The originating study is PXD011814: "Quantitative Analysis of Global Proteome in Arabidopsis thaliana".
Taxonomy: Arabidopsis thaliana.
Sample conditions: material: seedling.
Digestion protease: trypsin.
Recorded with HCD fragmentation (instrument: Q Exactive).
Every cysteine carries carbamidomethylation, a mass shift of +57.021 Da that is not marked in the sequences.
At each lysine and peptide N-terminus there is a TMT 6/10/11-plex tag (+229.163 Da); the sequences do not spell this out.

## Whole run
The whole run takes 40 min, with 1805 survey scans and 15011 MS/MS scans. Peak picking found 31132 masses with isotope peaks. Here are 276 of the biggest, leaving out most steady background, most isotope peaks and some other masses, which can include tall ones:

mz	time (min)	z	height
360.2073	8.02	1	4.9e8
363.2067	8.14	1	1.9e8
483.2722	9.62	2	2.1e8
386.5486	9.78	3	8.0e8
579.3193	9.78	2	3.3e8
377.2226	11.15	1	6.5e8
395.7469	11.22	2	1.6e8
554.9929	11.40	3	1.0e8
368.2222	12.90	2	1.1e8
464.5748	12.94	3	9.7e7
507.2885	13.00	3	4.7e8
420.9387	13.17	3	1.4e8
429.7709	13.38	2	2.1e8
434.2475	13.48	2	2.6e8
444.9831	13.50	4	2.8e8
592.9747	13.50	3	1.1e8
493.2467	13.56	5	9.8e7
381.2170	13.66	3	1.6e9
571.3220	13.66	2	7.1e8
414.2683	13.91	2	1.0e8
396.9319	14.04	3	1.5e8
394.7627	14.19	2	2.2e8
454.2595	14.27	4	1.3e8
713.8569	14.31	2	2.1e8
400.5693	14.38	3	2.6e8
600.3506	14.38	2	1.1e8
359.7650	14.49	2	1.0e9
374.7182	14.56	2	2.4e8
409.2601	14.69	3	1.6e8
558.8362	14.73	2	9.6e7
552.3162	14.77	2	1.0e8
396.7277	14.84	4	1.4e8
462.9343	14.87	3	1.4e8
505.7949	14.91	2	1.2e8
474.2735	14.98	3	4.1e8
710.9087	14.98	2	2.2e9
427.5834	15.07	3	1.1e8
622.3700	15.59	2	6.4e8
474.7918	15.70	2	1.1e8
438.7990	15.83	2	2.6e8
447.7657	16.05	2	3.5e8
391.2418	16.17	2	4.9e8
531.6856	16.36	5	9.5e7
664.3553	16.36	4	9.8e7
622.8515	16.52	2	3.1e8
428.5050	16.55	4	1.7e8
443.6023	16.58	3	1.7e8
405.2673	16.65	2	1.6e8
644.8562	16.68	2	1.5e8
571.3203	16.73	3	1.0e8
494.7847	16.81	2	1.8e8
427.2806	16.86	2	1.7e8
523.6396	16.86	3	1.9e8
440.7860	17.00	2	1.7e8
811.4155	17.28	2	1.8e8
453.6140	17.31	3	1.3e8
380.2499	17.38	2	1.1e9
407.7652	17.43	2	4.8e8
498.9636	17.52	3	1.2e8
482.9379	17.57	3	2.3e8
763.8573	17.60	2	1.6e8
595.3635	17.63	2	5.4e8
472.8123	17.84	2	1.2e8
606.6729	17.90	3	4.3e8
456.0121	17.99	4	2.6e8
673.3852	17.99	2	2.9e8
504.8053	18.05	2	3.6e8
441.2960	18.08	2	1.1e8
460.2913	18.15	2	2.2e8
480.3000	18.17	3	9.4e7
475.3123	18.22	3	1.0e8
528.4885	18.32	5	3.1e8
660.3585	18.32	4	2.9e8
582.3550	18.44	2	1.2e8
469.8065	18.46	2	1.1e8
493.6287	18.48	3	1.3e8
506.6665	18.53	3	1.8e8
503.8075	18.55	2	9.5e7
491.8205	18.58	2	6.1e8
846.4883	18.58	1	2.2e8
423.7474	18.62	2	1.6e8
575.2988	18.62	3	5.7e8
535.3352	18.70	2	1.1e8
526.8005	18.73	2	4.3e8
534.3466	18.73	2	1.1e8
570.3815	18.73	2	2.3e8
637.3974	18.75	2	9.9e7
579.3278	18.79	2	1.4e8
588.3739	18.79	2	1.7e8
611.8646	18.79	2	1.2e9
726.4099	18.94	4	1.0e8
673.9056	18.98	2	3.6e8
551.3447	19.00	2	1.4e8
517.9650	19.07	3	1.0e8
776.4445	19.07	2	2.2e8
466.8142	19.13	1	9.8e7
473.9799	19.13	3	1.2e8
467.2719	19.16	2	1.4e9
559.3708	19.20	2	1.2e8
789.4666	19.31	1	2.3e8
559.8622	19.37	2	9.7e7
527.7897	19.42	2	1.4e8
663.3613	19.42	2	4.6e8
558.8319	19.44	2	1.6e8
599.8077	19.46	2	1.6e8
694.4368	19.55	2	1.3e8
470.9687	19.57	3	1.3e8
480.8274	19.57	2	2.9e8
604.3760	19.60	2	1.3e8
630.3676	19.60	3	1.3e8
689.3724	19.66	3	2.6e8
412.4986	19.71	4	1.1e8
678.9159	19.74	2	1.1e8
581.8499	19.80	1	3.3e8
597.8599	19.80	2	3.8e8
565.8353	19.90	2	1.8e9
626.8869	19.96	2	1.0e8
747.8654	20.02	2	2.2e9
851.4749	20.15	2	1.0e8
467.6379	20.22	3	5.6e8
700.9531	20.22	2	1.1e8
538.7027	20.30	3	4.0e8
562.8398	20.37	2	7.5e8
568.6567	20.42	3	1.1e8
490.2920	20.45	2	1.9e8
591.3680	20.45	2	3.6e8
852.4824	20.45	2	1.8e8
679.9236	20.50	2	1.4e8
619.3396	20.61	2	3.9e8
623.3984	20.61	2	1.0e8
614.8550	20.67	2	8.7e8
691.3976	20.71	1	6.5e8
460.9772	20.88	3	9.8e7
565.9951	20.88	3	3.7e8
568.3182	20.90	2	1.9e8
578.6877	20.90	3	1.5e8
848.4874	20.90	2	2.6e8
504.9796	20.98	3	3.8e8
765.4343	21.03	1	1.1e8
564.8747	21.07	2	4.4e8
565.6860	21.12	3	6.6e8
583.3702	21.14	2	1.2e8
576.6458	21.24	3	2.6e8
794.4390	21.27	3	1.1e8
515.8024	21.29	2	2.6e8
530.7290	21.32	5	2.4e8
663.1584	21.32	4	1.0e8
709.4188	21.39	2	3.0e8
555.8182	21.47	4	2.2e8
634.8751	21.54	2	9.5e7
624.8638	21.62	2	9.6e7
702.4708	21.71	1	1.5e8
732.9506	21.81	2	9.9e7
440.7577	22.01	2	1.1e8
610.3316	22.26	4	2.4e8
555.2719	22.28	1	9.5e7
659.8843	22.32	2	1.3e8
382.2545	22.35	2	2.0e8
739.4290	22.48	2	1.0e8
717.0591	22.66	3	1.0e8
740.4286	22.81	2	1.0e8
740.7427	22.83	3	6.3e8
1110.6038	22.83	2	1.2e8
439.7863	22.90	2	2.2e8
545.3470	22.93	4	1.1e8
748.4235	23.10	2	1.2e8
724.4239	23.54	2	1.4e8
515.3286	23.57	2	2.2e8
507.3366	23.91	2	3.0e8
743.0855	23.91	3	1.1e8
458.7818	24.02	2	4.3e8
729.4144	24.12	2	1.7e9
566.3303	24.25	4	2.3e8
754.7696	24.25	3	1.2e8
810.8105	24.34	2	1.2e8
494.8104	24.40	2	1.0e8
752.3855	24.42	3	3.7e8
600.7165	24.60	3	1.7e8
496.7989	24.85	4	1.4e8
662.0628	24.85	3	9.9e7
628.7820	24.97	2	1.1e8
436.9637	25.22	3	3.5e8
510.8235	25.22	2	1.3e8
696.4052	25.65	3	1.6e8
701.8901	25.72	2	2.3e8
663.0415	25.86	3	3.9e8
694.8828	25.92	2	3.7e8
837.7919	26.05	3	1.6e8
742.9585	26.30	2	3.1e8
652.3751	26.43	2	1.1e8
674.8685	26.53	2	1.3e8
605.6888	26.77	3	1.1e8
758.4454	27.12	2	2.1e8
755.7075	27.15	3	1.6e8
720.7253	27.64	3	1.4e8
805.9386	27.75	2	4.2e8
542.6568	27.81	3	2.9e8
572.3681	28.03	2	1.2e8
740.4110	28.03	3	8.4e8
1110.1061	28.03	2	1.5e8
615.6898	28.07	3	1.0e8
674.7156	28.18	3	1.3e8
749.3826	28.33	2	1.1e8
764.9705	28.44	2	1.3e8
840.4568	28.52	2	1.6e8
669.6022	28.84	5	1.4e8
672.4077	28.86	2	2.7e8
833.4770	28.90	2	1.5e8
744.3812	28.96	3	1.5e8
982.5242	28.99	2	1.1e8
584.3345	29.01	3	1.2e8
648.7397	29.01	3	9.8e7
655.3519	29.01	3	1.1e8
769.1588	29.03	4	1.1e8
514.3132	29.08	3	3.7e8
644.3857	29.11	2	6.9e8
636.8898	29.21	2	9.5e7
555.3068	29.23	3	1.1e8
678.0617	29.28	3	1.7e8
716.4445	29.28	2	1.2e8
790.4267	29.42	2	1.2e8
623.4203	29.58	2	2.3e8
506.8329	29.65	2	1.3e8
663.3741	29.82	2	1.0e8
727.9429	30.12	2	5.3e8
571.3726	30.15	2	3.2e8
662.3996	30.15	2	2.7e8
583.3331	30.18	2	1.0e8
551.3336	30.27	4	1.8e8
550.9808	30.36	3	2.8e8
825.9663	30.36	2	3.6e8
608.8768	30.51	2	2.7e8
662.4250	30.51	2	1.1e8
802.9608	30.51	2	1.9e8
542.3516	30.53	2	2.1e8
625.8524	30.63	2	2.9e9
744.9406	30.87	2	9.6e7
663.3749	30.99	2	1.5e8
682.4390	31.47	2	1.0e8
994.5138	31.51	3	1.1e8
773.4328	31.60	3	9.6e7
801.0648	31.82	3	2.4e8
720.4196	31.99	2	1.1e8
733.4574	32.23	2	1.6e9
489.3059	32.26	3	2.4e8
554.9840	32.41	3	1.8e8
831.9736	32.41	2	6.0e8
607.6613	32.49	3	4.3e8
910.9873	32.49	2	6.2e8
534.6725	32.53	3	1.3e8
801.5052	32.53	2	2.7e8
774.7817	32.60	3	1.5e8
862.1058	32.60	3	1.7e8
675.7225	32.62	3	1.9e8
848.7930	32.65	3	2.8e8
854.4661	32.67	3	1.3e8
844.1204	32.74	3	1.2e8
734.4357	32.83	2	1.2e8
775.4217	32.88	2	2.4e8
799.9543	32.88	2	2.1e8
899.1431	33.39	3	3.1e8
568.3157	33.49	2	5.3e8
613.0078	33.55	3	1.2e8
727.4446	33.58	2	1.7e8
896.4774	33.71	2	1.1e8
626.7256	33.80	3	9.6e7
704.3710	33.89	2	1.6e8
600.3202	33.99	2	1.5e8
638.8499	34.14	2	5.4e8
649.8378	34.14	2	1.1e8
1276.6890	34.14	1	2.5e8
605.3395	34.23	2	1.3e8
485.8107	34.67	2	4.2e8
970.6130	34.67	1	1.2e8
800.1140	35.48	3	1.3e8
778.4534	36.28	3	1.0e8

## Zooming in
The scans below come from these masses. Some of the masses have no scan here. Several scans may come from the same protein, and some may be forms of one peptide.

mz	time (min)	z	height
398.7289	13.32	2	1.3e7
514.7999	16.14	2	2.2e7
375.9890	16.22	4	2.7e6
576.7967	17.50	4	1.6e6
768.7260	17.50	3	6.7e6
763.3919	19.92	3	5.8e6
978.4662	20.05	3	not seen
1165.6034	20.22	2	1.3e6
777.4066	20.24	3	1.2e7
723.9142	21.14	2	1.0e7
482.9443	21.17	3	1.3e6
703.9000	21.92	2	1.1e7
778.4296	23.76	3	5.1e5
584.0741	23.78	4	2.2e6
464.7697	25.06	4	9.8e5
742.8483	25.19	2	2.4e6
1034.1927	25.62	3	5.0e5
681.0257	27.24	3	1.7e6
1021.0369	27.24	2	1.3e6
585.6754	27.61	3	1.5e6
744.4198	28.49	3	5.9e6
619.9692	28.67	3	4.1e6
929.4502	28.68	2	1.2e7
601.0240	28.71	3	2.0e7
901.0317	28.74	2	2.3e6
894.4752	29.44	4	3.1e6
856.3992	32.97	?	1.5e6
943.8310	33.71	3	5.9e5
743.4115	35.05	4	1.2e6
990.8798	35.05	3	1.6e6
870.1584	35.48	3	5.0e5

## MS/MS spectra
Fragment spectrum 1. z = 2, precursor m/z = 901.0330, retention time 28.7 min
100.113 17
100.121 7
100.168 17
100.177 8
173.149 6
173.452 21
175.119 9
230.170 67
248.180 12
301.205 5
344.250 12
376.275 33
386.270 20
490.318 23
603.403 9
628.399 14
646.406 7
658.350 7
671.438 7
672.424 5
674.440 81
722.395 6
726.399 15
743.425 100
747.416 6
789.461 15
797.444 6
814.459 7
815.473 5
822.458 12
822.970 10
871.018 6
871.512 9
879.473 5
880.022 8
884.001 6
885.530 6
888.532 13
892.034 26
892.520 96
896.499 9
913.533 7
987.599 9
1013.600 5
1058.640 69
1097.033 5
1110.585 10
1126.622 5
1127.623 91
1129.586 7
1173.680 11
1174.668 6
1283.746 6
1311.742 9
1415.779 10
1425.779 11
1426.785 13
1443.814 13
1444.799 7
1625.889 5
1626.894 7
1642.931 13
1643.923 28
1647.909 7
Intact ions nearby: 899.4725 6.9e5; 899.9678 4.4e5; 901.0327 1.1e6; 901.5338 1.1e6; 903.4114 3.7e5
Candidates, best first: {"RIEDAVVDALNK": "99%"}
Protein: 3-isopropylmalate dehydrogenase 1, chloroplastic (IMDH1, Q9FMT1)
Marked peaks:
- b4+, 743.425
- precursor-NH3++, 892.520
- b8+, 1127.623
- y4+, 674.440
- y8+, 1058.640
- intact tag, 230.170
- y1+, 376.275
- precursor-H2O++, 892.034
- y2+, 490.318
- b1+, 386.270
- y5+, 789.461
- b4-NH3+, 726.399
- b3+, 628.399
- b11+ isotope, 1426.785
- y6+, 888.532
- y9+, 1173.680
- b11+, 1425.779
- b8-NH3+, 1110.585
- y11+, 1415.779
- y3+, 603.403
- b10+, 1311.742
- y6-NH3+, 871.512
- y7+, 987.599
- b6-NH3+, 896.499
- b6+, 913.533
- b5+, 814.459
- b5-NH3+, 797.444
- a10+, 1283.746
- a6+, 885.530

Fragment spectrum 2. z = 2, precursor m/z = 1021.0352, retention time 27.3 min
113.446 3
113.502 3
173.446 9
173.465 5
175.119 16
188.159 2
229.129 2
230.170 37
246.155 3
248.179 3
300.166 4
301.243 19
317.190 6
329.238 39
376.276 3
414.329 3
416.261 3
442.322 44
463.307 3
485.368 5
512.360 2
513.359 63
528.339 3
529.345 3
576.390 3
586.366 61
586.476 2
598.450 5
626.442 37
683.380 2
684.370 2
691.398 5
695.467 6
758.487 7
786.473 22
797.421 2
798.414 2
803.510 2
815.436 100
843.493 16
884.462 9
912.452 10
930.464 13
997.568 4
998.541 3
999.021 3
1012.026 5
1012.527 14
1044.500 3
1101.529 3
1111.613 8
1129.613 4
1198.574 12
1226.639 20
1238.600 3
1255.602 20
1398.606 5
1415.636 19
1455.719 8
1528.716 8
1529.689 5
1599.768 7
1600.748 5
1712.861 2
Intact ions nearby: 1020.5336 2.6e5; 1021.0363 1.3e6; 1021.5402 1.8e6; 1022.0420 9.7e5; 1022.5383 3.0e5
Candidates, best first: {"VLAICGPGNN(deam)GGDGLVAAR": "99%"}
Protein: Pyridoxine/pyridoxamine 5'-phosphate oxidase 1, chloroplastic (PPOX1, Q9LTX3)
Marked peaks:
- y9+, 815.436
- b3+, 513.359
- y6+, 586.366
- b2+, 442.322
- b1+, 329.238
- b4+, 626.442
- intact tag, 230.170
- b5+, 786.473
- b10+, 1226.639
- y14+, 1255.602
- a1+, 301.243
- y15+, 1415.636
- b6+, 843.493
- y1+, 175.119
- precursor-NH3++, 1012.527
- y10+, 930.464
- y13+, 1198.574
- y10-H2O+, 912.452
- b9+, 1111.613
- y16+, 1528.716
- b13+, 1455.719
- y3+, 317.190
- a3+, 485.368
- a4+, 598.450
- precursor-H2O++, 1012.026
- y15-NH3+, 1398.606
- b8+, 997.568
- y3-NH3+, 300.166
- y11+, 1044.500
- y5+, 529.345
- y4+, 416.261
- a2+, 414.329
- y12+, 1101.529
- y2+, 246.155
- y7-H2O+, 683.380
- y2-NH3+, 229.129
- y9-H2O+, 797.421
- y7-NH3+, 684.370
- y9-NH3+, 798.414

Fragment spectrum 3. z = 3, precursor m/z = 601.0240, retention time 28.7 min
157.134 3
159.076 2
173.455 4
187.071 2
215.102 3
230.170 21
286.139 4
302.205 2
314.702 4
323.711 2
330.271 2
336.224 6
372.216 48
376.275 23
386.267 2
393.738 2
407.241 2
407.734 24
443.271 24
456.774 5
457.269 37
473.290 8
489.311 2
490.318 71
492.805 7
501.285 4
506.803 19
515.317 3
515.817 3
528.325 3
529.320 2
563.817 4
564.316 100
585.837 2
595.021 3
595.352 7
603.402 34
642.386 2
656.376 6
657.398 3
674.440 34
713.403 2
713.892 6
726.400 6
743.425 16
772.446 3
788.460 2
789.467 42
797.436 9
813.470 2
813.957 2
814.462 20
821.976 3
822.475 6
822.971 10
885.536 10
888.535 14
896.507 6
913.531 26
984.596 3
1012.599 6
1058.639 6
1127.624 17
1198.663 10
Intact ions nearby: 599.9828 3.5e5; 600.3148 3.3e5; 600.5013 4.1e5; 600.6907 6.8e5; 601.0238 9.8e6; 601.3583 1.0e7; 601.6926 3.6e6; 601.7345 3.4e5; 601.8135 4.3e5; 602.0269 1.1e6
Same neutral mass as scan 1, at another charge and at about the same time. Recurring here: scan 1's b8+, y1+, y2+, y3+, y4+, y5+, y6+ and y8+.
Candidates, best first: {"RIEDAVVDALNK": "99%"}
Protein: 3-isopropylmalate dehydrogenase 1, chloroplastic (IMDH1, Q9FMT1)
Marked peaks:
- b8++, 564.316
- y2+, 490.318
- b4++, 372.216
- y5+, 789.467
- b6++, 457.269
- y4+, 674.440
- y3+, 603.402
- b6+, 913.531
- b5++, 407.734
- y1+, 376.275
- intact tag, 230.170
- b5+, 814.462
- b7++, 506.803
- b8+, 1127.624
- b4+, 743.425
- y6+, 888.535
- a6+, 885.536
- b9+, 1198.663
- b5-NH3+, 797.436
- y2-NH3+, 473.290
- precursor-NH3+++, 595.352
- b6-NH3+, 896.507
- b4-NH3+, 726.400
- b10++, 656.376
- y8+, 1058.639
- b7+, 1012.599
- b3++, 314.702
- int(DAV), 286.139
- int(VD), 215.102
- y5-NH3+, 772.446
- precursor-H2O+++, 595.021
- int(DA), 187.071
- b11++, 713.403
- b1+, 386.267
- int(DA-CO), 159.076
- y3++, 302.205

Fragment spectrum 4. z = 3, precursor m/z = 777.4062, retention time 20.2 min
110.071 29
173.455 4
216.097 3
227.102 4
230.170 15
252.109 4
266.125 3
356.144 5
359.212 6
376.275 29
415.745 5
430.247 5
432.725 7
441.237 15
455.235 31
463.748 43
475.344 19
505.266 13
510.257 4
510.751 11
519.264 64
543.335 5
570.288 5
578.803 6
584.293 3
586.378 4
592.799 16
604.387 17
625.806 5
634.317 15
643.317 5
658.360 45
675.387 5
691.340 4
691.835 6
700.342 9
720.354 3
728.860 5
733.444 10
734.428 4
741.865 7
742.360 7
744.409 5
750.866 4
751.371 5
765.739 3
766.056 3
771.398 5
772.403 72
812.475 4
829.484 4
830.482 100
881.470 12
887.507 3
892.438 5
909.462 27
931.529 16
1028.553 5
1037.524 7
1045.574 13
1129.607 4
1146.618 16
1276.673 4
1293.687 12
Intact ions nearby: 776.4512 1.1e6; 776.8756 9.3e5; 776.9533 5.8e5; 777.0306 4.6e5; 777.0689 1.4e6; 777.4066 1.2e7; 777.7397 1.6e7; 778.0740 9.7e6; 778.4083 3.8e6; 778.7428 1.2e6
Candidates, best first: {"EALDNHQFTNTPEEVK": "99%"}
Protein: Patellin-3 (PATL3, Q56Z59)
Marked peaks:
- y5+, 830.482
- b5+, 772.403
- b7++, 519.264
- b4+, 658.360
- b6++, 455.235
- Imm-H, 110.071
- y1+, 376.275
- b6+, 909.462
- y2+, 475.344
- y3+, 604.387
- b8++, 592.799
- y6+, 931.529
- y8+, 1146.618
- intact tag, 230.170
- b9-H2O++, 634.317
- y7+, 1045.574
- a6+, 881.470
- y9+, 1293.687
- b7-NH3++, 510.751
- b10++, 700.342
- b11-NH3++, 742.360
- b11-H2O++, 741.865
- b7+, 1037.524
- b1+, 359.212
- b10-NH3++, 691.835
- b3+, 543.335
- b2+, 430.247
- b11++ isotope, 751.371
- a5+, 744.409
- int(PEE), 356.144
- precursor-H2O+++, 771.398
- y5++, 415.745
- b9++, 643.317
- y7-NH3+, 1028.553
- b6-NH3+, 892.438
- y9-NH3+, 1276.673
- int(NH), 252.109
- b11++, 750.866
- y3-H2O+, 586.378
- b7-H2O++, 510.257
- int(PE), 227.102
- b10-H2O++, 691.340
- y5-H2O+, 812.475
- int(HQ), 266.125
- int(TN), 216.097

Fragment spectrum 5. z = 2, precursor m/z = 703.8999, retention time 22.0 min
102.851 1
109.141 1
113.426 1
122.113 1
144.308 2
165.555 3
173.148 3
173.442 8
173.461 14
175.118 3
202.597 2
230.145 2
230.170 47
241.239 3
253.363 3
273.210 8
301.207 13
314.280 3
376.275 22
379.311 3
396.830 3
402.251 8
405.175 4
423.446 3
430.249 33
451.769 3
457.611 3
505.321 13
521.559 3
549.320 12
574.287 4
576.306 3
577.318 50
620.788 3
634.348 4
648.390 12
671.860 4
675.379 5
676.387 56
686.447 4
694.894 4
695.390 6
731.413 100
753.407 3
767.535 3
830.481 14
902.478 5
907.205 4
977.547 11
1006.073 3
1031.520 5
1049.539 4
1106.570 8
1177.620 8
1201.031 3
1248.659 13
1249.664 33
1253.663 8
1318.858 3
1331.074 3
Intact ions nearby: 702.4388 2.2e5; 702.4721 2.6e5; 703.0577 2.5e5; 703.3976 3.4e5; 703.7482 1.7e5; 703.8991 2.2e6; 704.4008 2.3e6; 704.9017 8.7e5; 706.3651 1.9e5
Candidates, best first: {"AEFVPEEK": "99%"}
Protein: Patellin-3 (PATL3, Q56Z59)
Marked peaks:
- y4+, 731.413
- b4+, 676.387
- b3+, 577.318
- intact tag, 230.170
- b2+, 430.249
- y1+, 376.275
- y5+, 830.481
- y2+, 505.321
- b1+, 301.207
- a3+, 549.320
- a4+, 648.390
- y6+, 977.547
- a1+, 273.210
- a2+, 402.251
- precursor-NH3++, 695.390
- b6+, 902.478
- b7+, 1031.520
- precursor-H2O++, 694.894

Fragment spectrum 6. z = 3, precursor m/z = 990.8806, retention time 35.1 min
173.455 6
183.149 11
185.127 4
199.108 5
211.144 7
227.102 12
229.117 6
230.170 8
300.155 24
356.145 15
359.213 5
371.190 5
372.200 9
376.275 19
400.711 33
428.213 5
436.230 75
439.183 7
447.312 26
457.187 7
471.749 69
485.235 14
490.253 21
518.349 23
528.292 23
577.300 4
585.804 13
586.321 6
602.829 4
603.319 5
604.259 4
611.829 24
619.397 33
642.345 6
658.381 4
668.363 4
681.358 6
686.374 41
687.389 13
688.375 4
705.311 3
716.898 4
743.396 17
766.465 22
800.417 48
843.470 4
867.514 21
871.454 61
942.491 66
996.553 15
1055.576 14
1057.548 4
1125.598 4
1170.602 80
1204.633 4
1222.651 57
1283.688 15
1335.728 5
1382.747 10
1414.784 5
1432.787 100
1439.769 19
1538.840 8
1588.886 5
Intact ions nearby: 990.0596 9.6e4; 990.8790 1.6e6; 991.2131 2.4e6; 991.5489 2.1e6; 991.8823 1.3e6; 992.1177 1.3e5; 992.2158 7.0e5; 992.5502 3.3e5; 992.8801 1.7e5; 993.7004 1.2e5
Candidates, best first: {"EMPVGGAALDLVGVPLPEETFTAAK": "99%"}
Protein: 3-isopropylmalate dehydrogenase 1, chloroplastic (IMDH1, Q9FMT1)
Marked peaks:
- y11+, 1432.787
- b10+, 1170.602
- b8+, 942.491
- b7+, 871.454
- y9+, 1222.651
- b6+, 800.417
- b4+, 686.374
- y4+, 619.397
- y2+, 447.312
- y9++, 611.829
- int(ALD), 300.155
- y3+, 518.349
- y5+, 766.465
- b2+, 490.253
- y6+, 867.514
- b13+, 1439.769
- y1+, 376.275
- b5+, 743.396
- b11+, 1283.688
- int(PEE), 356.145
- y7+, 996.553
- b9+, 1055.576
- int(PE), 227.102
- int(PL-CO), 183.149
- b12+, 1382.747
- b14+, 1538.840
- intact tag, 230.170
- int(PL), 211.144
- int(LD), 229.117
- int(AALD), 371.190
- y9-NH3++, 603.319
- y13+, 1588.886
- b1+, 359.213
- int(PE-CO), 199.108
- y11-H2O+, 1414.784
- y10+, 1335.728
- y9-H2O++, 602.829
- y9-H2O+, 1204.633
- y11++, 716.898
- y8+, 1125.598
- int(PEETF), 604.259
- int(AL), 185.127
- a4+, 658.381
- int(PEETFT), 705.311

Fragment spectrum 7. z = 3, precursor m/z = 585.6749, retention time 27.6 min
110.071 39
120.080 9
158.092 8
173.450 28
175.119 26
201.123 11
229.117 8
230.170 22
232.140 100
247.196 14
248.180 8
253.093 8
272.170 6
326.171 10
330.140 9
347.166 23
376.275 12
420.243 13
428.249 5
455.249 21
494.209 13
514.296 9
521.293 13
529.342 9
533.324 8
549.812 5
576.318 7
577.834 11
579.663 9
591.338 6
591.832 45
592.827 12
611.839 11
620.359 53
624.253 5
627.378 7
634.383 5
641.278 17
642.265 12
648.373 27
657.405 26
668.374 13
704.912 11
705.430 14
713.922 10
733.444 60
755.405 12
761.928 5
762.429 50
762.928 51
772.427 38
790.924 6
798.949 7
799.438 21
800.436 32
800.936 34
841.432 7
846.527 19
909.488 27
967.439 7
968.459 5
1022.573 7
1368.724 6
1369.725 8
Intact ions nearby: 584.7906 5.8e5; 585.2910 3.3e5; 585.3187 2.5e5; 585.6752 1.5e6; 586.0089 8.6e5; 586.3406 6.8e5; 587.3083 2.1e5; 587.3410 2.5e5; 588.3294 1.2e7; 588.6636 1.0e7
Candidates, best first: {"SFGVLIHDQGIALR": "99%"}
Protein: 2-Cys peroxiredoxin BAS1, chloroplastic (BAS1, Q96291)
Marked peaks:
- b5+, 733.444
- b4+, 620.359
- Imm-H, 110.071
- y7+, 772.427
- y8+, 909.488
- y1+, 175.119
- y6+, 657.405
- intact tag, 230.170
- y8++, 455.249
- b6+, 846.527
- b3+, 521.293
- y7-NH3+, 755.405
- Imm-F, 120.080
- y5+, 529.342
- precursor-H2O+++, 579.663
- y1-NH3+, 158.092
- y9+, 1022.573
- b8++, 549.812

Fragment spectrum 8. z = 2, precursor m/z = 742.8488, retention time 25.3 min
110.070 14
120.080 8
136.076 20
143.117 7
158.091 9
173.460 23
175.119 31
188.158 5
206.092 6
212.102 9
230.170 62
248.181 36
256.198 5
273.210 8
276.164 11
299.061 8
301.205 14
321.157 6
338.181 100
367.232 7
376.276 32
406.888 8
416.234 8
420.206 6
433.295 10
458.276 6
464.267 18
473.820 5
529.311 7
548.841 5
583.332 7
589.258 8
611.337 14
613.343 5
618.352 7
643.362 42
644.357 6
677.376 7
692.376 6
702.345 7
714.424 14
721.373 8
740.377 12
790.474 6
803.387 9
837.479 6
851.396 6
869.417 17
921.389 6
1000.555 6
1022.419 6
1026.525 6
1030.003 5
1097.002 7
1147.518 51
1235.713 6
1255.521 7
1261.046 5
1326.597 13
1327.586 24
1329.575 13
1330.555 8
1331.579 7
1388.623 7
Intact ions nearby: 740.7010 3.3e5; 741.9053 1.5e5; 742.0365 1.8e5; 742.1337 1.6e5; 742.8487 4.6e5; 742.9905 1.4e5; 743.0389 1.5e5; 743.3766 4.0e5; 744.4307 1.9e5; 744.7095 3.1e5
Candidates, best first: {"AYFEEYDYR": "99%"}
Protein: Translocase of chloroplast 159, chloroplastic (TOC159, O81283)
Marked peaks:
- y2+, 338.181
- intact tag, 230.170
- b7+, 1147.518
- y1+, 175.119
- Imm-Y, 136.076
- b2+, 464.267
- b5+, 869.417
- b3+, 611.337
- b1+, 301.205
- b4+, 740.377
- y1-NH3+, 158.091
- a1+, 273.210
- Imm-F, 120.080
- y2-NH3+, 321.157

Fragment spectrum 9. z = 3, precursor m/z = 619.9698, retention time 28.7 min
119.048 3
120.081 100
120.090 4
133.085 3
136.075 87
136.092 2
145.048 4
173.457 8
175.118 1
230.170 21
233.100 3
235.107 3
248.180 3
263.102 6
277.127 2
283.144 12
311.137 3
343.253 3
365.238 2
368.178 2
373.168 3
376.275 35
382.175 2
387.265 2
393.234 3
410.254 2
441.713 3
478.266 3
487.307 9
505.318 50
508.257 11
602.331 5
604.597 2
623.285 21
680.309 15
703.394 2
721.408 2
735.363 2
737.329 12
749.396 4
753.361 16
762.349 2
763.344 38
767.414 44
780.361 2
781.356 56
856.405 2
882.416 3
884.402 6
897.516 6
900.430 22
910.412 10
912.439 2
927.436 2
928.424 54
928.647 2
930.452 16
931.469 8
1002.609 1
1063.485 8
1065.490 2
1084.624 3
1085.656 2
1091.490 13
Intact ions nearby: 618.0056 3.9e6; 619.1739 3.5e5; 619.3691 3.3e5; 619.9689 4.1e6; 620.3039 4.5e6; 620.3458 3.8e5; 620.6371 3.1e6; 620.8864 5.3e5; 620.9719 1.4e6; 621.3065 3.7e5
Candidates, best first: {"YDDGTFYFDEK": "99%"}
Protein: Dolichyl-diphosphooligosaccharide--protein glycosyltransferase subunit 2 (RPN2, Q93Z16)
Marked peaks:
- Imm-F, 120.081
- Imm-Y, 136.075
- b5+, 781.356
- b6+, 928.424
- y2+, 505.318
- y4+, 767.414
- b5-H2O+, 763.344
- y1+, 376.275
- a6+, 900.430
- intact tag, 230.170
- b3+, 623.285
- a5+, 753.361
- b4+, 680.309
- b7+, 1091.490
- int(FY-CO), 283.144
- b2+, 508.257
- b6-H2O+, 910.412
- y2-H2O+, 487.307
- a7+, 1063.485
- int(FD), 263.102
- y3-H2O+, 602.331
- y4-H2O+, 749.396
- b1+, 393.234
- int(FD-CO), 235.107
- int(FY), 311.137
- a1+, 365.238

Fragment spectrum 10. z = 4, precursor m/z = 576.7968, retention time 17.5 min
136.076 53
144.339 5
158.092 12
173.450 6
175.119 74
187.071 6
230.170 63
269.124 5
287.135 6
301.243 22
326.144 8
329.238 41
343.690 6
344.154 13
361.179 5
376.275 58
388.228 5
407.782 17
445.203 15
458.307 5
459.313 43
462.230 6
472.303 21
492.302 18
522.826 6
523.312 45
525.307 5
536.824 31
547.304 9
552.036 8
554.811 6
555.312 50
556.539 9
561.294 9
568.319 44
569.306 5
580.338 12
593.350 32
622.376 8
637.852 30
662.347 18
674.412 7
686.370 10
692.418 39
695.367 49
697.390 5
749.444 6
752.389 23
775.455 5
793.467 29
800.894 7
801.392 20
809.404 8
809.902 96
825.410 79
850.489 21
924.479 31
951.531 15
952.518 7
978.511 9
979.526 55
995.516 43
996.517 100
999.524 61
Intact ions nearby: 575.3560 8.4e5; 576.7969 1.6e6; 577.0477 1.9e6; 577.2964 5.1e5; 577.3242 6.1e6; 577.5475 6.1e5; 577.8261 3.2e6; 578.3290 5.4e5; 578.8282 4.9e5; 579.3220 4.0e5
Candidates, best first: {"NLKEESDDNDYM(ox)K": "99%"}
Protein: Annexin D2 (ANN2, Q9XEE2)
Marked peaks:
- b10++, 809.902
- intact tag, 230.170
- y1+, 376.275
- Imm-Y, 136.076
- b8++, 695.367
- y2+, 523.312
- y2-CH4SO+, 459.313
- b5++, 536.824
- b7++, 637.852
- b9++, 752.389
- b4++, 472.303
- b3++, 407.782
- b6++, 580.338
- y3+, 686.370
- y3-CH4SO+, 622.376
- b10-H2O++, 800.894
- y3++, 343.690
Probable co-eluting peptide: VYTVTGER/2 at m/z 577.32, with y1+ 175.119, y4+ 462.230, b2+ 492.302, b3+ 593.350, y6+ 662.347, b4+ 692.418, b5+ 793.467, y7+ 825.410, b6+ 850.489, b7+ 979.526

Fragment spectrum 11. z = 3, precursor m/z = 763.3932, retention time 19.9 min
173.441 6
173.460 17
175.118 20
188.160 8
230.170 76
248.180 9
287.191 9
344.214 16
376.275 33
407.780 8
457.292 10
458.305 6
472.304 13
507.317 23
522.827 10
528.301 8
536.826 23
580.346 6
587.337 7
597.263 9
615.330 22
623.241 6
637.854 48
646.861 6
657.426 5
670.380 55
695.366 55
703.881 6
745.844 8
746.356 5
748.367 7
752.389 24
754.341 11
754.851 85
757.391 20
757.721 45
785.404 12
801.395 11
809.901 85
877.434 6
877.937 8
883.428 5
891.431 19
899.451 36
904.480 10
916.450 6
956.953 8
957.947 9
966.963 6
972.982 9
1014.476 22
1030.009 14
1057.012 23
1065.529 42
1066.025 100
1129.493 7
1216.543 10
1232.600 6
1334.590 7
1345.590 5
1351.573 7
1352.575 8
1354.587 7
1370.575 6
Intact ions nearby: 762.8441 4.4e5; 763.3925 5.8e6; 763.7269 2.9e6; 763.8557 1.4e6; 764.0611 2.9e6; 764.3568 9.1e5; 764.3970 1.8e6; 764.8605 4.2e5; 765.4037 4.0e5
Against scan 10, this peptide measures about 16.00 Da lighter. Shared peaks include that scan's b4++, b5++, b6++, b7++, b8++, b9++, b10++ and y1+. Shifted by that mass: that scan's y2+ to 507.317, y3+ to 670.380.
Candidates, best first: {"NLKEESDDNDYMK": "99%"}
Protein: Annexin D2 (ANN2, Q9XEE2)
Marked peaks:
- b10++, 809.901
- intact tag, 230.170
- y3+, 670.380
- b8++, 695.366
- b7++, 637.854
- precursor-NH3+++, 757.721
- y5+, 899.451
- y1+, 376.275
- b9++, 752.389
- b5++, 536.826
- y2+, 507.317
- y6+, 1014.476
- precursor-H2O+++, 757.391
- b11++, 891.431
- b1+, 344.214
- b4++, 472.304
- y4+, 785.404
- b10-NH3++, 801.395
- y8+, 1216.543
- b2+, 457.292
- y12++, 972.982
- b12++, 956.953
- b5-NH3++, 528.301
- b3++, 407.780
- y7+, 1129.493
- y11++, 916.450
- b6++, 580.346
- y9+, 1345.590

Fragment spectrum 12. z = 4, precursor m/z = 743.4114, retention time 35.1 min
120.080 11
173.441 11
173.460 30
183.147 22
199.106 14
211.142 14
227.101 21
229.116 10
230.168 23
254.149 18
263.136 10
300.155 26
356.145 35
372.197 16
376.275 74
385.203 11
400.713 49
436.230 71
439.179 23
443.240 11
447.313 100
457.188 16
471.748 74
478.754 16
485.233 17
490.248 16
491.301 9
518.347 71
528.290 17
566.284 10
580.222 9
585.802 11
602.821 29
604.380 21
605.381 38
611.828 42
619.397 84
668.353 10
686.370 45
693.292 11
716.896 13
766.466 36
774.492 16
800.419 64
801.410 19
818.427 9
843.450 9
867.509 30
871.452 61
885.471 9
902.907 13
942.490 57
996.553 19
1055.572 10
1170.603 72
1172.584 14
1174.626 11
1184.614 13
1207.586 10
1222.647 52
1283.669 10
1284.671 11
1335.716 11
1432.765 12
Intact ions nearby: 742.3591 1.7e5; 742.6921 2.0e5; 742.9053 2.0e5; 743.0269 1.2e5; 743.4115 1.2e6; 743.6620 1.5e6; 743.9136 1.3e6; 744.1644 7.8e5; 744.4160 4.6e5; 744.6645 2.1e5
The same neutral mass as scan 6, at another charge and at about the same time. The peaks in common include that scan's y5+, y6+, y7+, y9+, y9++, y10+, y11+ and y11++.
Candidates, best first: {"EMPVGGAALDLVGVPLPEETFTAAK": "99%"}
Protein: 3-isopropylmalate dehydrogenase 1, chloroplastic (IMDH1, Q9FMT1)
Marked peaks:
- y2+, 447.313
- y4+, 619.397
- y1+, 376.275
- b10+, 1170.603
- y3+, 518.347
- b6+, 800.419
- b7+, 871.452
- b8+, 942.490
- y9+, 1222.647
- b4+, 686.370
- y9++, 611.828
- y5+, 766.466
- int(PEE), 356.145
- y6+, 867.509
- y9-H2O++, 602.821
- int(ALD), 300.155
- intact tag, 230.168
- int(PL-CO), 183.147
- int(PE), 227.101
- y7+, 996.553
- int(PVG), 254.149
- b2+, 490.248
- int(PEET), 457.188
- int(PE-CO), 199.106
- int(PL), 211.142
- y11++, 716.896
- y11+, 1432.765
- Imm-F, 120.080
- y10+, 1335.716
- b11+ isotope, 1284.671
- int(PLPEE), 566.284
- b11+, 1283.669
- b9+, 1055.572
- b4-H2O+, 668.353
- int(LD), 229.116

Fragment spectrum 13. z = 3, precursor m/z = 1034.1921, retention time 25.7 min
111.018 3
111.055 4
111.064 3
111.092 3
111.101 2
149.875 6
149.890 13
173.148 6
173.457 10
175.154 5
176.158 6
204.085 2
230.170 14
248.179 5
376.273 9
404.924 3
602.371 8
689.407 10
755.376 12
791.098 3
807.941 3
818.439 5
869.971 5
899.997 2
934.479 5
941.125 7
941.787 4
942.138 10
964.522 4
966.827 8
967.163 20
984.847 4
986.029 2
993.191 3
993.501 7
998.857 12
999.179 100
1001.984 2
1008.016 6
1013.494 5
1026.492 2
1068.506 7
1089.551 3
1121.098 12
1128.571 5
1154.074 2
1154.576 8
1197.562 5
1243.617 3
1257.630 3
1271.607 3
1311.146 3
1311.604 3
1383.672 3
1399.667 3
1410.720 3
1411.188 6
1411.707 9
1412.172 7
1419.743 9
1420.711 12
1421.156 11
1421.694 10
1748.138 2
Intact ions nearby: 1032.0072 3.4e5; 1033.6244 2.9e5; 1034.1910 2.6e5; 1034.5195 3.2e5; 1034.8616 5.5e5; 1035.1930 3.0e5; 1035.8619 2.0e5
Candidates, best first: no confident match

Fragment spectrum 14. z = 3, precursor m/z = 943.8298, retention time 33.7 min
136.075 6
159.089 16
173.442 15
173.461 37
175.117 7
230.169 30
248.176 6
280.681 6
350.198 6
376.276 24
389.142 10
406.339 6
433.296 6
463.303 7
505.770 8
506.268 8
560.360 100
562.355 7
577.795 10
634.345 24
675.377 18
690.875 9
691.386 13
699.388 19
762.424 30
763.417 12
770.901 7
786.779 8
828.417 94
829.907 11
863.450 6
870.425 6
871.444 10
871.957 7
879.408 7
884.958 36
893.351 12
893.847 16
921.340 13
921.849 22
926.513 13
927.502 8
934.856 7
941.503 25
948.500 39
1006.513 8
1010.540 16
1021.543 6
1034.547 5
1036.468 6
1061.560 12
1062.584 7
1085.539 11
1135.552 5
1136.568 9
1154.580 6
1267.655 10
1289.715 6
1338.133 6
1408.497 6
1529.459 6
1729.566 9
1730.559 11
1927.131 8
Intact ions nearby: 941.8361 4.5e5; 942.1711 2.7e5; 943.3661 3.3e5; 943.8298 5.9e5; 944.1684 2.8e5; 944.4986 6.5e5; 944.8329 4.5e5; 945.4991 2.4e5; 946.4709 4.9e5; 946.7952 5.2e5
Candidates, best first: {"RPTDVPDSGLLCDLLWSDPSK": "99%"}
Protein: Serine/threonine-protein phosphatase PP1 isozyme 2 (TOPP2, P48482)
Marked peaks:
- y3+, 560.360
- b13++, 828.417
- y6+, 948.500
- b14++, 884.958
- y5+, 762.424
- intact tag, 230.169
- b15++, 941.503
- y1+, 376.276
- b10++, 634.345
- b4+, 699.388
- y4+, 675.377
- b7+, 1010.540
- Imm-W, 159.089
- y7+, 1061.560
- b9++, 577.795
- int(WSD), 389.142
- b10+, 1267.655
- b11++, 690.875
- b9-H2O+, 1136.568
- b7++ isotope, 506.268
- b7++, 505.770
- b12++, 770.901
- y2+, 463.303
- b4++, 350.198
- b9+, 1154.580
- y9+, 1289.715
- y3++, 280.681
- b16++, 1034.547
- b18++, 1135.552

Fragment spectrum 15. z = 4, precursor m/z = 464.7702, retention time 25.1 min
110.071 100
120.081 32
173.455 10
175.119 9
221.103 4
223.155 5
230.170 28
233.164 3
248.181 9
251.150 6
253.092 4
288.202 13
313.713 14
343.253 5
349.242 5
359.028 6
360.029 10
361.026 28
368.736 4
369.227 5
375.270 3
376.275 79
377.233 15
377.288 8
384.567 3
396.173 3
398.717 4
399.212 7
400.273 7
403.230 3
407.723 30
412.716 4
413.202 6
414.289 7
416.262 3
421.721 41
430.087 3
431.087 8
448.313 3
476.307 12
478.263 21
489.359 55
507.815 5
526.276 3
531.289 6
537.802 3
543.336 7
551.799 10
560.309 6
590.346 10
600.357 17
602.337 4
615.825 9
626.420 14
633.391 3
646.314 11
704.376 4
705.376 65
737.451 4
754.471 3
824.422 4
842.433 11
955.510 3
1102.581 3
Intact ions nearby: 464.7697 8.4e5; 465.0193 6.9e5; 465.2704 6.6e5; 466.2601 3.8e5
Candidates, best first: {"FVNDHLFQHLK": "99%"}
Protein: Probable protein phosphatase 2C 46 (PP2C46, Q9SD12)
Marked peaks:
- Imm-H, 110.071
- y1+, 376.275
- b4+, 705.376
- y2+, 489.359
- b5++, 421.721
- Imm-F, 120.081
- intact tag, 230.170
- b6++, 478.263
- b1+, 377.233
- y3+, 626.420
- y3++, 313.713
- b2+, 476.307
- b5+, 842.433
- b7++, 551.799
- b3+, 590.346
- b8++, 615.825
- int(HL), 251.150
- b5-NH3++, 413.202
- a1+, 349.242
- int(HL-CO), 223.155
- y6++, 507.815
- y4-NH3++, 369.227
- y4-NH3+, 737.451
- b5-H2O++, 412.716
- int(DH), 253.092
- b5-H2O+, 824.422
- a2+, 448.313
- y4+, 754.471
- b7+, 1102.581
- int(HLFQ), 526.276
- y7+++, 384.567
- b6+, 955.510

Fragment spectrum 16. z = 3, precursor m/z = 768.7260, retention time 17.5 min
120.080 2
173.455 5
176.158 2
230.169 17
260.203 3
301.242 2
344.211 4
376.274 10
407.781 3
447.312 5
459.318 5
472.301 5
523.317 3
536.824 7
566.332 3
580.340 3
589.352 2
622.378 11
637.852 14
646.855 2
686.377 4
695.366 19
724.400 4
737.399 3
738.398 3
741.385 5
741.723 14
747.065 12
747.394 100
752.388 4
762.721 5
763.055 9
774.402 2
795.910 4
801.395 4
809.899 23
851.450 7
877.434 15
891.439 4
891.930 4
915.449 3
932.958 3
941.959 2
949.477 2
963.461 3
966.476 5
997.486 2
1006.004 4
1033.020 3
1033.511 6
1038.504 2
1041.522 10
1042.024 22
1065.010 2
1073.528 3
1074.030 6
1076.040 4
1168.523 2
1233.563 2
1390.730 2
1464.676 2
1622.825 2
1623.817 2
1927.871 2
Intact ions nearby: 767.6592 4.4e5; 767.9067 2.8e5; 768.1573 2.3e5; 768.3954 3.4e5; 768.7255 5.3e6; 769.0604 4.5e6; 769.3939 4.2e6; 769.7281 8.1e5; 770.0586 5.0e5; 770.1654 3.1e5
Same neutral mass as scan 10, in a different charge state and at about the same time. Recurring here: scan 10's b6++, b7++, b8++, b9++, b10++, y1+, y2+ and y3+.
Candidates, best first: {"NLKEESDDNDYM(ox)K": "99%"}
Protein: Annexin D2 (ANN2, Q9XEE2)
Marked peaks:
- precursor-CH4SO+++, 747.394
- b10++, 809.899
- b8++, 695.366
- intact tag, 230.169
- b7++, 637.852
- y3-CH4SO+, 622.378
- y1+, 376.274
- precursor-NH3+++, 763.055
- b5++, 536.824
- y5-CH4SO+, 851.450
- y6-CH4SO+, 966.476
- b4++, 472.301
- precursor-H2O+++, 762.721
- y4+, 801.395
- b9++, 752.388
- b1+, 344.211
- b11++, 891.439
- y3+, 686.377
- y2+, 523.317
- y5+, 915.449
- b6++, 580.340
- b3++, 407.781
- y4-CH4SO+, 737.399

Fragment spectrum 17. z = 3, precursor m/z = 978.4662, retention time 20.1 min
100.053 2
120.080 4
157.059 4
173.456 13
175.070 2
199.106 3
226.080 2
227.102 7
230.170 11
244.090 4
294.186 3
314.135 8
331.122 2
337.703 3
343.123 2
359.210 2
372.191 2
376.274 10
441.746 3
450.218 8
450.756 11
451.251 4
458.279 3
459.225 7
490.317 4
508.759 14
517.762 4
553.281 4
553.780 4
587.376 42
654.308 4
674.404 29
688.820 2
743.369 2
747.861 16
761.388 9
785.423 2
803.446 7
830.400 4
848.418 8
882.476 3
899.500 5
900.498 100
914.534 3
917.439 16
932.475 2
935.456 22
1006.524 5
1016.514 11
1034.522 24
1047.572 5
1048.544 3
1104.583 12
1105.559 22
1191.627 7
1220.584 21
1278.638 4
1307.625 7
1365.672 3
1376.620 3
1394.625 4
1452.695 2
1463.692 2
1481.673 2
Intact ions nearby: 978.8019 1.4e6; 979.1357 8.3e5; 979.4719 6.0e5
Candidates, best first: {"EVESSSSVADSSSSSSSGFPESPNK": "99%"}
Protein: Thioredoxin-like protein HCF164, chloroplastic (HCF164, O23166)
Marked peaks:
- y6+, 900.498
- y3+, 587.376
- y4+, 674.404
- b8+, 1034.522
- b9+, 1105.559
- b7+, 935.456
- b10+, 1220.584
- b7-H2O+, 917.439
- y8+, 1104.583
- y6++, 450.756
- intact tag, 230.170
- b8-H2O+, 1016.514
- y1+, 376.274
- b5+, 761.388
- b6+, 848.418
- int(PES), 314.135
- y9+, 1191.627
- int(PE), 227.102
- b11+, 1307.625
- y5+, 803.446
- y7+, 1047.572
- a8+, 1006.524
- y2+, 490.317
- b6-H2O+, 830.400
- int(SS-H2O), 157.059
- b12+, 1394.625
- y10+, 1278.638
- Imm-F, 120.080
- y11+, 1365.672
- int(PE-CO), 199.106
- b2+, 458.279
- y6-H2O++, 441.746
- b12-H2O+, 1376.620
- y6-H2O+, 882.476
- y4++, 337.703
- y3++, 294.186
- int(SS), 175.070
- b5-H2O+, 743.369
- b13+, 1481.673
- y5-H2O+, 785.423
- b1+, 359.210
- y12+, 1452.695
- b13-H2O+, 1463.692

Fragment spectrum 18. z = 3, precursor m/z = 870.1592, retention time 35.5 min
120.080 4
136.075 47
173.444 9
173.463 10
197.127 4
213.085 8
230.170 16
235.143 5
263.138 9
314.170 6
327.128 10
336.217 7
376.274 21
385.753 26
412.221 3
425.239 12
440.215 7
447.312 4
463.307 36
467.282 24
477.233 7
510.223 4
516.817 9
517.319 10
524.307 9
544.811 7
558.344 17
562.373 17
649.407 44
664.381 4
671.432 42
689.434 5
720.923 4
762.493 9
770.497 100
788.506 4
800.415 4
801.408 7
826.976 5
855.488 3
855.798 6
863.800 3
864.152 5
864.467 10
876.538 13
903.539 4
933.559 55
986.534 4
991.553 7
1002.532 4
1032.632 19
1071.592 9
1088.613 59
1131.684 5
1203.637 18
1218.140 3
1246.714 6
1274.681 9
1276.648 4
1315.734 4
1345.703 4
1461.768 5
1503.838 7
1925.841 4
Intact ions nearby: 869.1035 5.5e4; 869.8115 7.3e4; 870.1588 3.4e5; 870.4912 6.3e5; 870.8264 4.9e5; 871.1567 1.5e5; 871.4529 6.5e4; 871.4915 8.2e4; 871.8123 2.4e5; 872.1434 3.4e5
Candidates, best first: no reliable match

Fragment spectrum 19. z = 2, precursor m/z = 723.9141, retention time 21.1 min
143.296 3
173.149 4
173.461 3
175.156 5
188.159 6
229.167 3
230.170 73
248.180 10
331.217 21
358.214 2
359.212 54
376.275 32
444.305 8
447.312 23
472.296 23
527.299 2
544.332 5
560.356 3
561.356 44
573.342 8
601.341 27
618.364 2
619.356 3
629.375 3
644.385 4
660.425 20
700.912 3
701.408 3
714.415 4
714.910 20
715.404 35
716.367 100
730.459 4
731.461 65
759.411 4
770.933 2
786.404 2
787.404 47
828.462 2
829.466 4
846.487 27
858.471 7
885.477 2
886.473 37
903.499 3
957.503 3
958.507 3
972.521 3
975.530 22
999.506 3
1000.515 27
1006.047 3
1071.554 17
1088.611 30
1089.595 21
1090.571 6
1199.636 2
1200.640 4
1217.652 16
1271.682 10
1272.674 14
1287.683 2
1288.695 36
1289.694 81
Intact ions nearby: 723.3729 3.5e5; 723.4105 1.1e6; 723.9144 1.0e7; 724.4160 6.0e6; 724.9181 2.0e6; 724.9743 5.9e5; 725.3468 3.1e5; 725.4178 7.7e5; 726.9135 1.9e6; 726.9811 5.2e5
Candidates, best first: {"ELEDAVNAK": "99%"}
Protein: 4-coumarate--CoA ligase 1 (4CL1, Q42524)
Marked peaks:
- b4+, 716.367
- intact tag, 230.170
- y5+, 731.461
- b1+, 359.212
- b5+, 787.404
- y3+, 561.356
- b6+, 886.473
- precursor-NH3++, 715.404
- y1+, 376.275
- y8+, 1088.611
- b3+, 601.341
- b7+, 1000.515
- y6+, 846.487
- y2+, 447.312
- b2+, 472.296
- y7+, 975.530
- a1+, 331.217
- y4+, 660.425
- precursor-H2O++, 714.910
- b8+, 1071.554
- a2+, 444.305
- a3+, 573.342
- a6+, 858.471
- y3-NH3+, 544.332
- a5+, 759.411
- y6-NH3+, 829.466
- a7+, 972.521
- y7-NH3+, 958.507

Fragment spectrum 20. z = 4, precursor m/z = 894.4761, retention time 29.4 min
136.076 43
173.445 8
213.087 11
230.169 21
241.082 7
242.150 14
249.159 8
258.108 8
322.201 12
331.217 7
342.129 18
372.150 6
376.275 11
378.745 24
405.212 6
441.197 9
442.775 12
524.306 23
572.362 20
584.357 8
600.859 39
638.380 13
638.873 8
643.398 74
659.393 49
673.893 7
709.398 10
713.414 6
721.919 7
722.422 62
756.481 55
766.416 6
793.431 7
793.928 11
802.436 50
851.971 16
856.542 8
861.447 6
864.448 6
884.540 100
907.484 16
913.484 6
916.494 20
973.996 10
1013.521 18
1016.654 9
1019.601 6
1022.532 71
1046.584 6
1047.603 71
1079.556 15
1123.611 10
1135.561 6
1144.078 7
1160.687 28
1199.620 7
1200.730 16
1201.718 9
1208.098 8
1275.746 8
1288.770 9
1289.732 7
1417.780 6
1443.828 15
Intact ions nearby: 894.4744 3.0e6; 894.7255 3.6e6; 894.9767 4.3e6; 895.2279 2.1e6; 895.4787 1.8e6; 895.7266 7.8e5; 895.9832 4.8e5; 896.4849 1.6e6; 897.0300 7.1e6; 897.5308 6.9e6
Candidates, best first: {"TLQALQYIQENPDEVCPAGW(ox)KPGEK": "75%"}
Protein: 2-Cys peroxiredoxin BAS1, chloroplastic (BAS1, Q96291), if the peptide is right
Marked peaks:
- b6+, 884.540
- b4+, 643.398
- y14++, 1022.532
- b7+, 1047.603
- y9++, 722.422
- b5+, 756.481
- y10++, 802.436
- y4+, 659.393
- Imm-Y, 136.076
- y6-H2O++, 600.859
- b8+, 1160.687
- intact tag, 230.169
- y12++, 916.494
- b3+, 572.362
- y14-H2O++, 1013.521
- int(PDE), 342.129
- y11++, 851.971
- y6-H2O+, 1200.730
- y12-H2O++, 907.484
- y9+, 1443.828
- y15++, 1079.556
- int(LQ), 242.150
- y7++, 638.380
- y10-NH3++, 793.928
- int(PD), 213.087
- y1+, 376.275
- y13++, 973.996
- int(PDEV), 441.197
- y5+, 1016.654
- y17++, 1208.098
- y7+, 1275.746
- a6+, 856.542
- int(QE), 258.108
- b1+, 331.217
- y16++, 1144.078
- y10-H2O++, 793.431
- y8++, 673.893
- b10+, 1417.780
- y16-NH3++, 1135.561
- y9-H2O++, 713.414
- int(LQY), 405.212
- int(QEN), 372.150

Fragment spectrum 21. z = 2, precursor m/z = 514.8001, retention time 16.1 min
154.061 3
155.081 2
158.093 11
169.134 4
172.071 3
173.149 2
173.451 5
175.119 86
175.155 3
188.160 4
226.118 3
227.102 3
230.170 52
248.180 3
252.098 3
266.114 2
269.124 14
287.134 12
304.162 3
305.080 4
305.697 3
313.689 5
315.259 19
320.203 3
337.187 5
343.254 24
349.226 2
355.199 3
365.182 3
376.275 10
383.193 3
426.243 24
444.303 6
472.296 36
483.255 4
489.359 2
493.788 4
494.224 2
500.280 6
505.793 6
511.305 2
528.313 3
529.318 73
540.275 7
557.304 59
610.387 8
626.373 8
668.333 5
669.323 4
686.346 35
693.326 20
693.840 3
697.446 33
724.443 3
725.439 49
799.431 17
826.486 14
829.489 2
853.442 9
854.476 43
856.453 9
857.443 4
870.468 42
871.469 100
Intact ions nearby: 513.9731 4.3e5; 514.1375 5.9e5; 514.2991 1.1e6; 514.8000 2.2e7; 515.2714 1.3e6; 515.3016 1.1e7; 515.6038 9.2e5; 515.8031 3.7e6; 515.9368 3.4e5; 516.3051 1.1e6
Candidates, best first: {"IEGPVER": "99%"}
Protein: Pyridoxine/pyridoxamine 5'-phosphate oxidase 1, chloroplastic (PPOX1, Q9LTX3)
Marked peaks:
- y1+, 175.119
- b3+, 529.318
- y5+, 557.304
- intact tag, 230.170
- b5+, 725.439
- b6+, 854.476
- b2+, 472.296
- y6+, 686.346
- a5+, 697.446
- b1+, 343.254
- a1+, 315.259
- a6+, 826.486
- y2-NH3+, 287.134
- y1-NH3+, 158.093
- b4+, 626.373
- y5-NH3+, 540.275
- y4+, 500.280
- a2+, 444.303
- precursor-H2O++, 505.793
- y6-H2O+, 668.333
- y4-NH3+, 483.255
- y6-NH3+, 669.323
- y2+, 304.162
- int(EGPV), 383.193
- int(GP), 155.081
- b3-H2O+, 511.305

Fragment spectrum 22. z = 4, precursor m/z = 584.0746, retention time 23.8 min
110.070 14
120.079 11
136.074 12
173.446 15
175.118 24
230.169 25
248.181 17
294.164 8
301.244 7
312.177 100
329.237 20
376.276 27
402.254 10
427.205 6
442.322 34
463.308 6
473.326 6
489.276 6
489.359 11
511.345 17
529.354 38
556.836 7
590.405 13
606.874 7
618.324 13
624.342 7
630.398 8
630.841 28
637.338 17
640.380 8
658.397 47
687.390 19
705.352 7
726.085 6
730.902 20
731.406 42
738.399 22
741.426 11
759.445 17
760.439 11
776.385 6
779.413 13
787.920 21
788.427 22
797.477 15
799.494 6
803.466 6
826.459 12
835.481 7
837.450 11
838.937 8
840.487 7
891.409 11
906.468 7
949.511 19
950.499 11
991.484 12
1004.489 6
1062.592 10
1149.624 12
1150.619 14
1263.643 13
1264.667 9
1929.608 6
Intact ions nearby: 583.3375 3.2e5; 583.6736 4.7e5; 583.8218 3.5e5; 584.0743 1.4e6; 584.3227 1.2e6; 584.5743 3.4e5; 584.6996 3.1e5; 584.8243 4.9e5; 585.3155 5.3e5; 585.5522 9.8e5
Candidates, best first: {"VLSETNSLLRPQEPLDHR": "99%"}
Protein: Translocase of chloroplast 159, chloroplastic (TOC159, O81283)
Marked peaks:
- y2+, 312.177
- b4+, 658.397
- b3+, 529.354
- b2+, 442.322
- y10++, 630.841
- intact tag, 230.169
- y1+, 175.118
- y13++ isotope, 788.427
- y13++, 787.920
- y12++, 730.902
- b1+, 329.237
- y11++, 687.390
- b5+, 759.445
- b3-H2O+, 511.345
- y5+, 637.338
- Imm-H, 110.070
- y13-NH3++, 779.413
- y8+, 991.484
- b5-H2O+, 741.426
- a4+, 630.398
- y2-H2O+, 294.164
- b4-H2O+, 640.380
- a1+, 301.244
- y3+, 427.205

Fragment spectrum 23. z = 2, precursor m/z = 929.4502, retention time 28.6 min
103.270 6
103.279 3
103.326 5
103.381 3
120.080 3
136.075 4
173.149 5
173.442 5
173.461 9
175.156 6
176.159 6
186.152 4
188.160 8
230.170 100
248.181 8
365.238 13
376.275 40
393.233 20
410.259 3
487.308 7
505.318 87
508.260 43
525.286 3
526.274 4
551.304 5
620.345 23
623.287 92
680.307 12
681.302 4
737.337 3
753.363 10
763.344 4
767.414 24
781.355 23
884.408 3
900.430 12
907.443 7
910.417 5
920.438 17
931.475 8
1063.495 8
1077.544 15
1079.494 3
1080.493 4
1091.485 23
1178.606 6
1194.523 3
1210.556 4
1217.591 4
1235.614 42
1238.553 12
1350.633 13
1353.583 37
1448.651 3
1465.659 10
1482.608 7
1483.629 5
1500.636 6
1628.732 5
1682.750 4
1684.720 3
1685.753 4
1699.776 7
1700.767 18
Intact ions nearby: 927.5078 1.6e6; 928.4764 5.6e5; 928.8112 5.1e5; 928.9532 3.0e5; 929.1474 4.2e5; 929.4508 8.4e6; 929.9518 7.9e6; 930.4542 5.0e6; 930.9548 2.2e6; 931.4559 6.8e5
The same neutral mass as scan 9, in a different charge state and at about the same time. The peaks in common include scan 9's b2+, b3+, b4+, b5+, b7+, y1+, y2+ and y4+.
Candidates, best first: {"YDDGTFYFDEK": "99%"}
Protein: Dolichyl-diphosphooligosaccharide--protein glycosyltransferase subunit 2 (RPN2, Q93Z16)
Marked peaks:
- intact tag, 230.170
- b3+, 623.287
- y2+, 505.318
- b2+, 508.260
- y8+, 1235.614
- y1+, 376.275
- b9+, 1353.583
- y4+, 767.414
- y3+, 620.345
- b7+, 1091.485
- b5+, 781.355
- b1+, 393.233
- precursor-H2O++, 920.438
- y6+, 1077.544
- a1+, 365.238
- y9+, 1350.633
- b8+, 1238.553
- b4+, 680.307
- a5+, 753.363
- y10+, 1465.659
- a7+, 1063.495
- y2-H2O+, 487.308
- b6-H2O+, 910.417
- b5-H2O+, 763.344
- a8+, 1210.556
- Imm-Y, 136.075
- y10-NH3+, 1448.651
- Imm-F, 120.080

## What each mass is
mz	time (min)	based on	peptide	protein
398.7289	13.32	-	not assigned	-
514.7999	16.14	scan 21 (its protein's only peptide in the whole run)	IEGPVER	PPOX1 (rests on one peptide)
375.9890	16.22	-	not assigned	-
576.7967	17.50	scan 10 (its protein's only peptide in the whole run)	NLKEESDDNDYM(ox)K	ANN2 (rests on one peptide)
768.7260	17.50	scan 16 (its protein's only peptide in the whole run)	NLKEESDDNDYM(ox)K	ANN2 (rests on one peptide)
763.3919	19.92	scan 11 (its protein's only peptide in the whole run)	NLKEESDDNDYMK	ANN2 (rests on one peptide)
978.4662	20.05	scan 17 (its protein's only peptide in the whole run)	EVESSSSVADSSSSSSSGFPESPNK	HCF164 (rests on one peptide)
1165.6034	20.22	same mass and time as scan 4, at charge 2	EALDNHQFTNTPEEVK	PATL3
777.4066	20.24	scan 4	EALDNHQFTNTPEEVK	PATL3
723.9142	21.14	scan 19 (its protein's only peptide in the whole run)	ELEDAVNAK	4CL1 (rests on one peptide)
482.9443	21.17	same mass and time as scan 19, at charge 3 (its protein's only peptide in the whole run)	ELEDAVNAK	4CL1 (rests on one peptide)
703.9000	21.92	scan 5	AEFVPEEK	PATL3
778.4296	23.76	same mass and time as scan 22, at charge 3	VLSETNSLLRPQEPLDHR	TOC159
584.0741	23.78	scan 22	VLSETNSLLRPQEPLDHR	TOC159
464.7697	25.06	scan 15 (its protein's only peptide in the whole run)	FVNDHLFQHLK	PP2C46 (rests on one peptide)
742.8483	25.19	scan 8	AYFEEYDYR	TOC159
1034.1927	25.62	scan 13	not assigned	-
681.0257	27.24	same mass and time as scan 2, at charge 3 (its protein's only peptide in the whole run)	VLAICGPGNN(deam)GGDGLVAAR	PPOX1 (rests on one peptide)
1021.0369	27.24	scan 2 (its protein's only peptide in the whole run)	VLAICGPGNN(deam)GGDGLVAAR	PPOX1 (rests on one peptide)
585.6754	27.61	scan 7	SFGVLIHDQGIALR	BAS1
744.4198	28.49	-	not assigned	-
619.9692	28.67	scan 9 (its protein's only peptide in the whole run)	YDDGTFYFDEK	RPN2 (rests on one peptide)
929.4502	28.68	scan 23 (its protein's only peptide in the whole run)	YDDGTFYFDEK	RPN2 (rests on one peptide)
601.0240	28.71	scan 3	RIEDAVVDALNK	IMDH1
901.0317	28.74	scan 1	RIEDAVVDALNK	IMDH1
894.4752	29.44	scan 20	TLQALQYIQENPDEVCPAGW(ox)KPGEK (uncertain)	BAS1, if the peptide is right
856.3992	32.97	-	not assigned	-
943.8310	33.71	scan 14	RPTDVPDSGLLCDLLWSDPSK	TOPP2
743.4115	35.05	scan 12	EMPVGGAALDLVGVPLPEETFTAAK	IMDH1
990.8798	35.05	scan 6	EMPVGGAALDLVGVPLPEETFTAAK	IMDH1
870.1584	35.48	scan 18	not assigned	-

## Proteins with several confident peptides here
- Scans 1, 3, 6 and 12: 2 peptides of 3-isopropylmalate dehydrogenase 1, chloroplastic (IMDH1, Q9FMT1). These scans cover residues 84-108 and 362-373 of its 409 residues.
- Scans 2 and 21: 2 peptides of Pyridoxine/pyridoxamine 5'-phosphate oxidase 1, chloroplastic (PPOX1, Q9LTX3). These scans cover residues 123-141 and 421-427 of its 530 residues.
- Scans 4 and 5: 2 peptides of Patellin-3 (PATL3, Q56Z59). These scans cover residues 136-151 and 427-434 of its 490 residues.
- Scans 8 and 22: 2 peptides of Translocase of chloroplast 159, chloroplastic (TOC159, O81283). These scans cover residues 1069-1086 and 1169-1177 of its 1503 residues.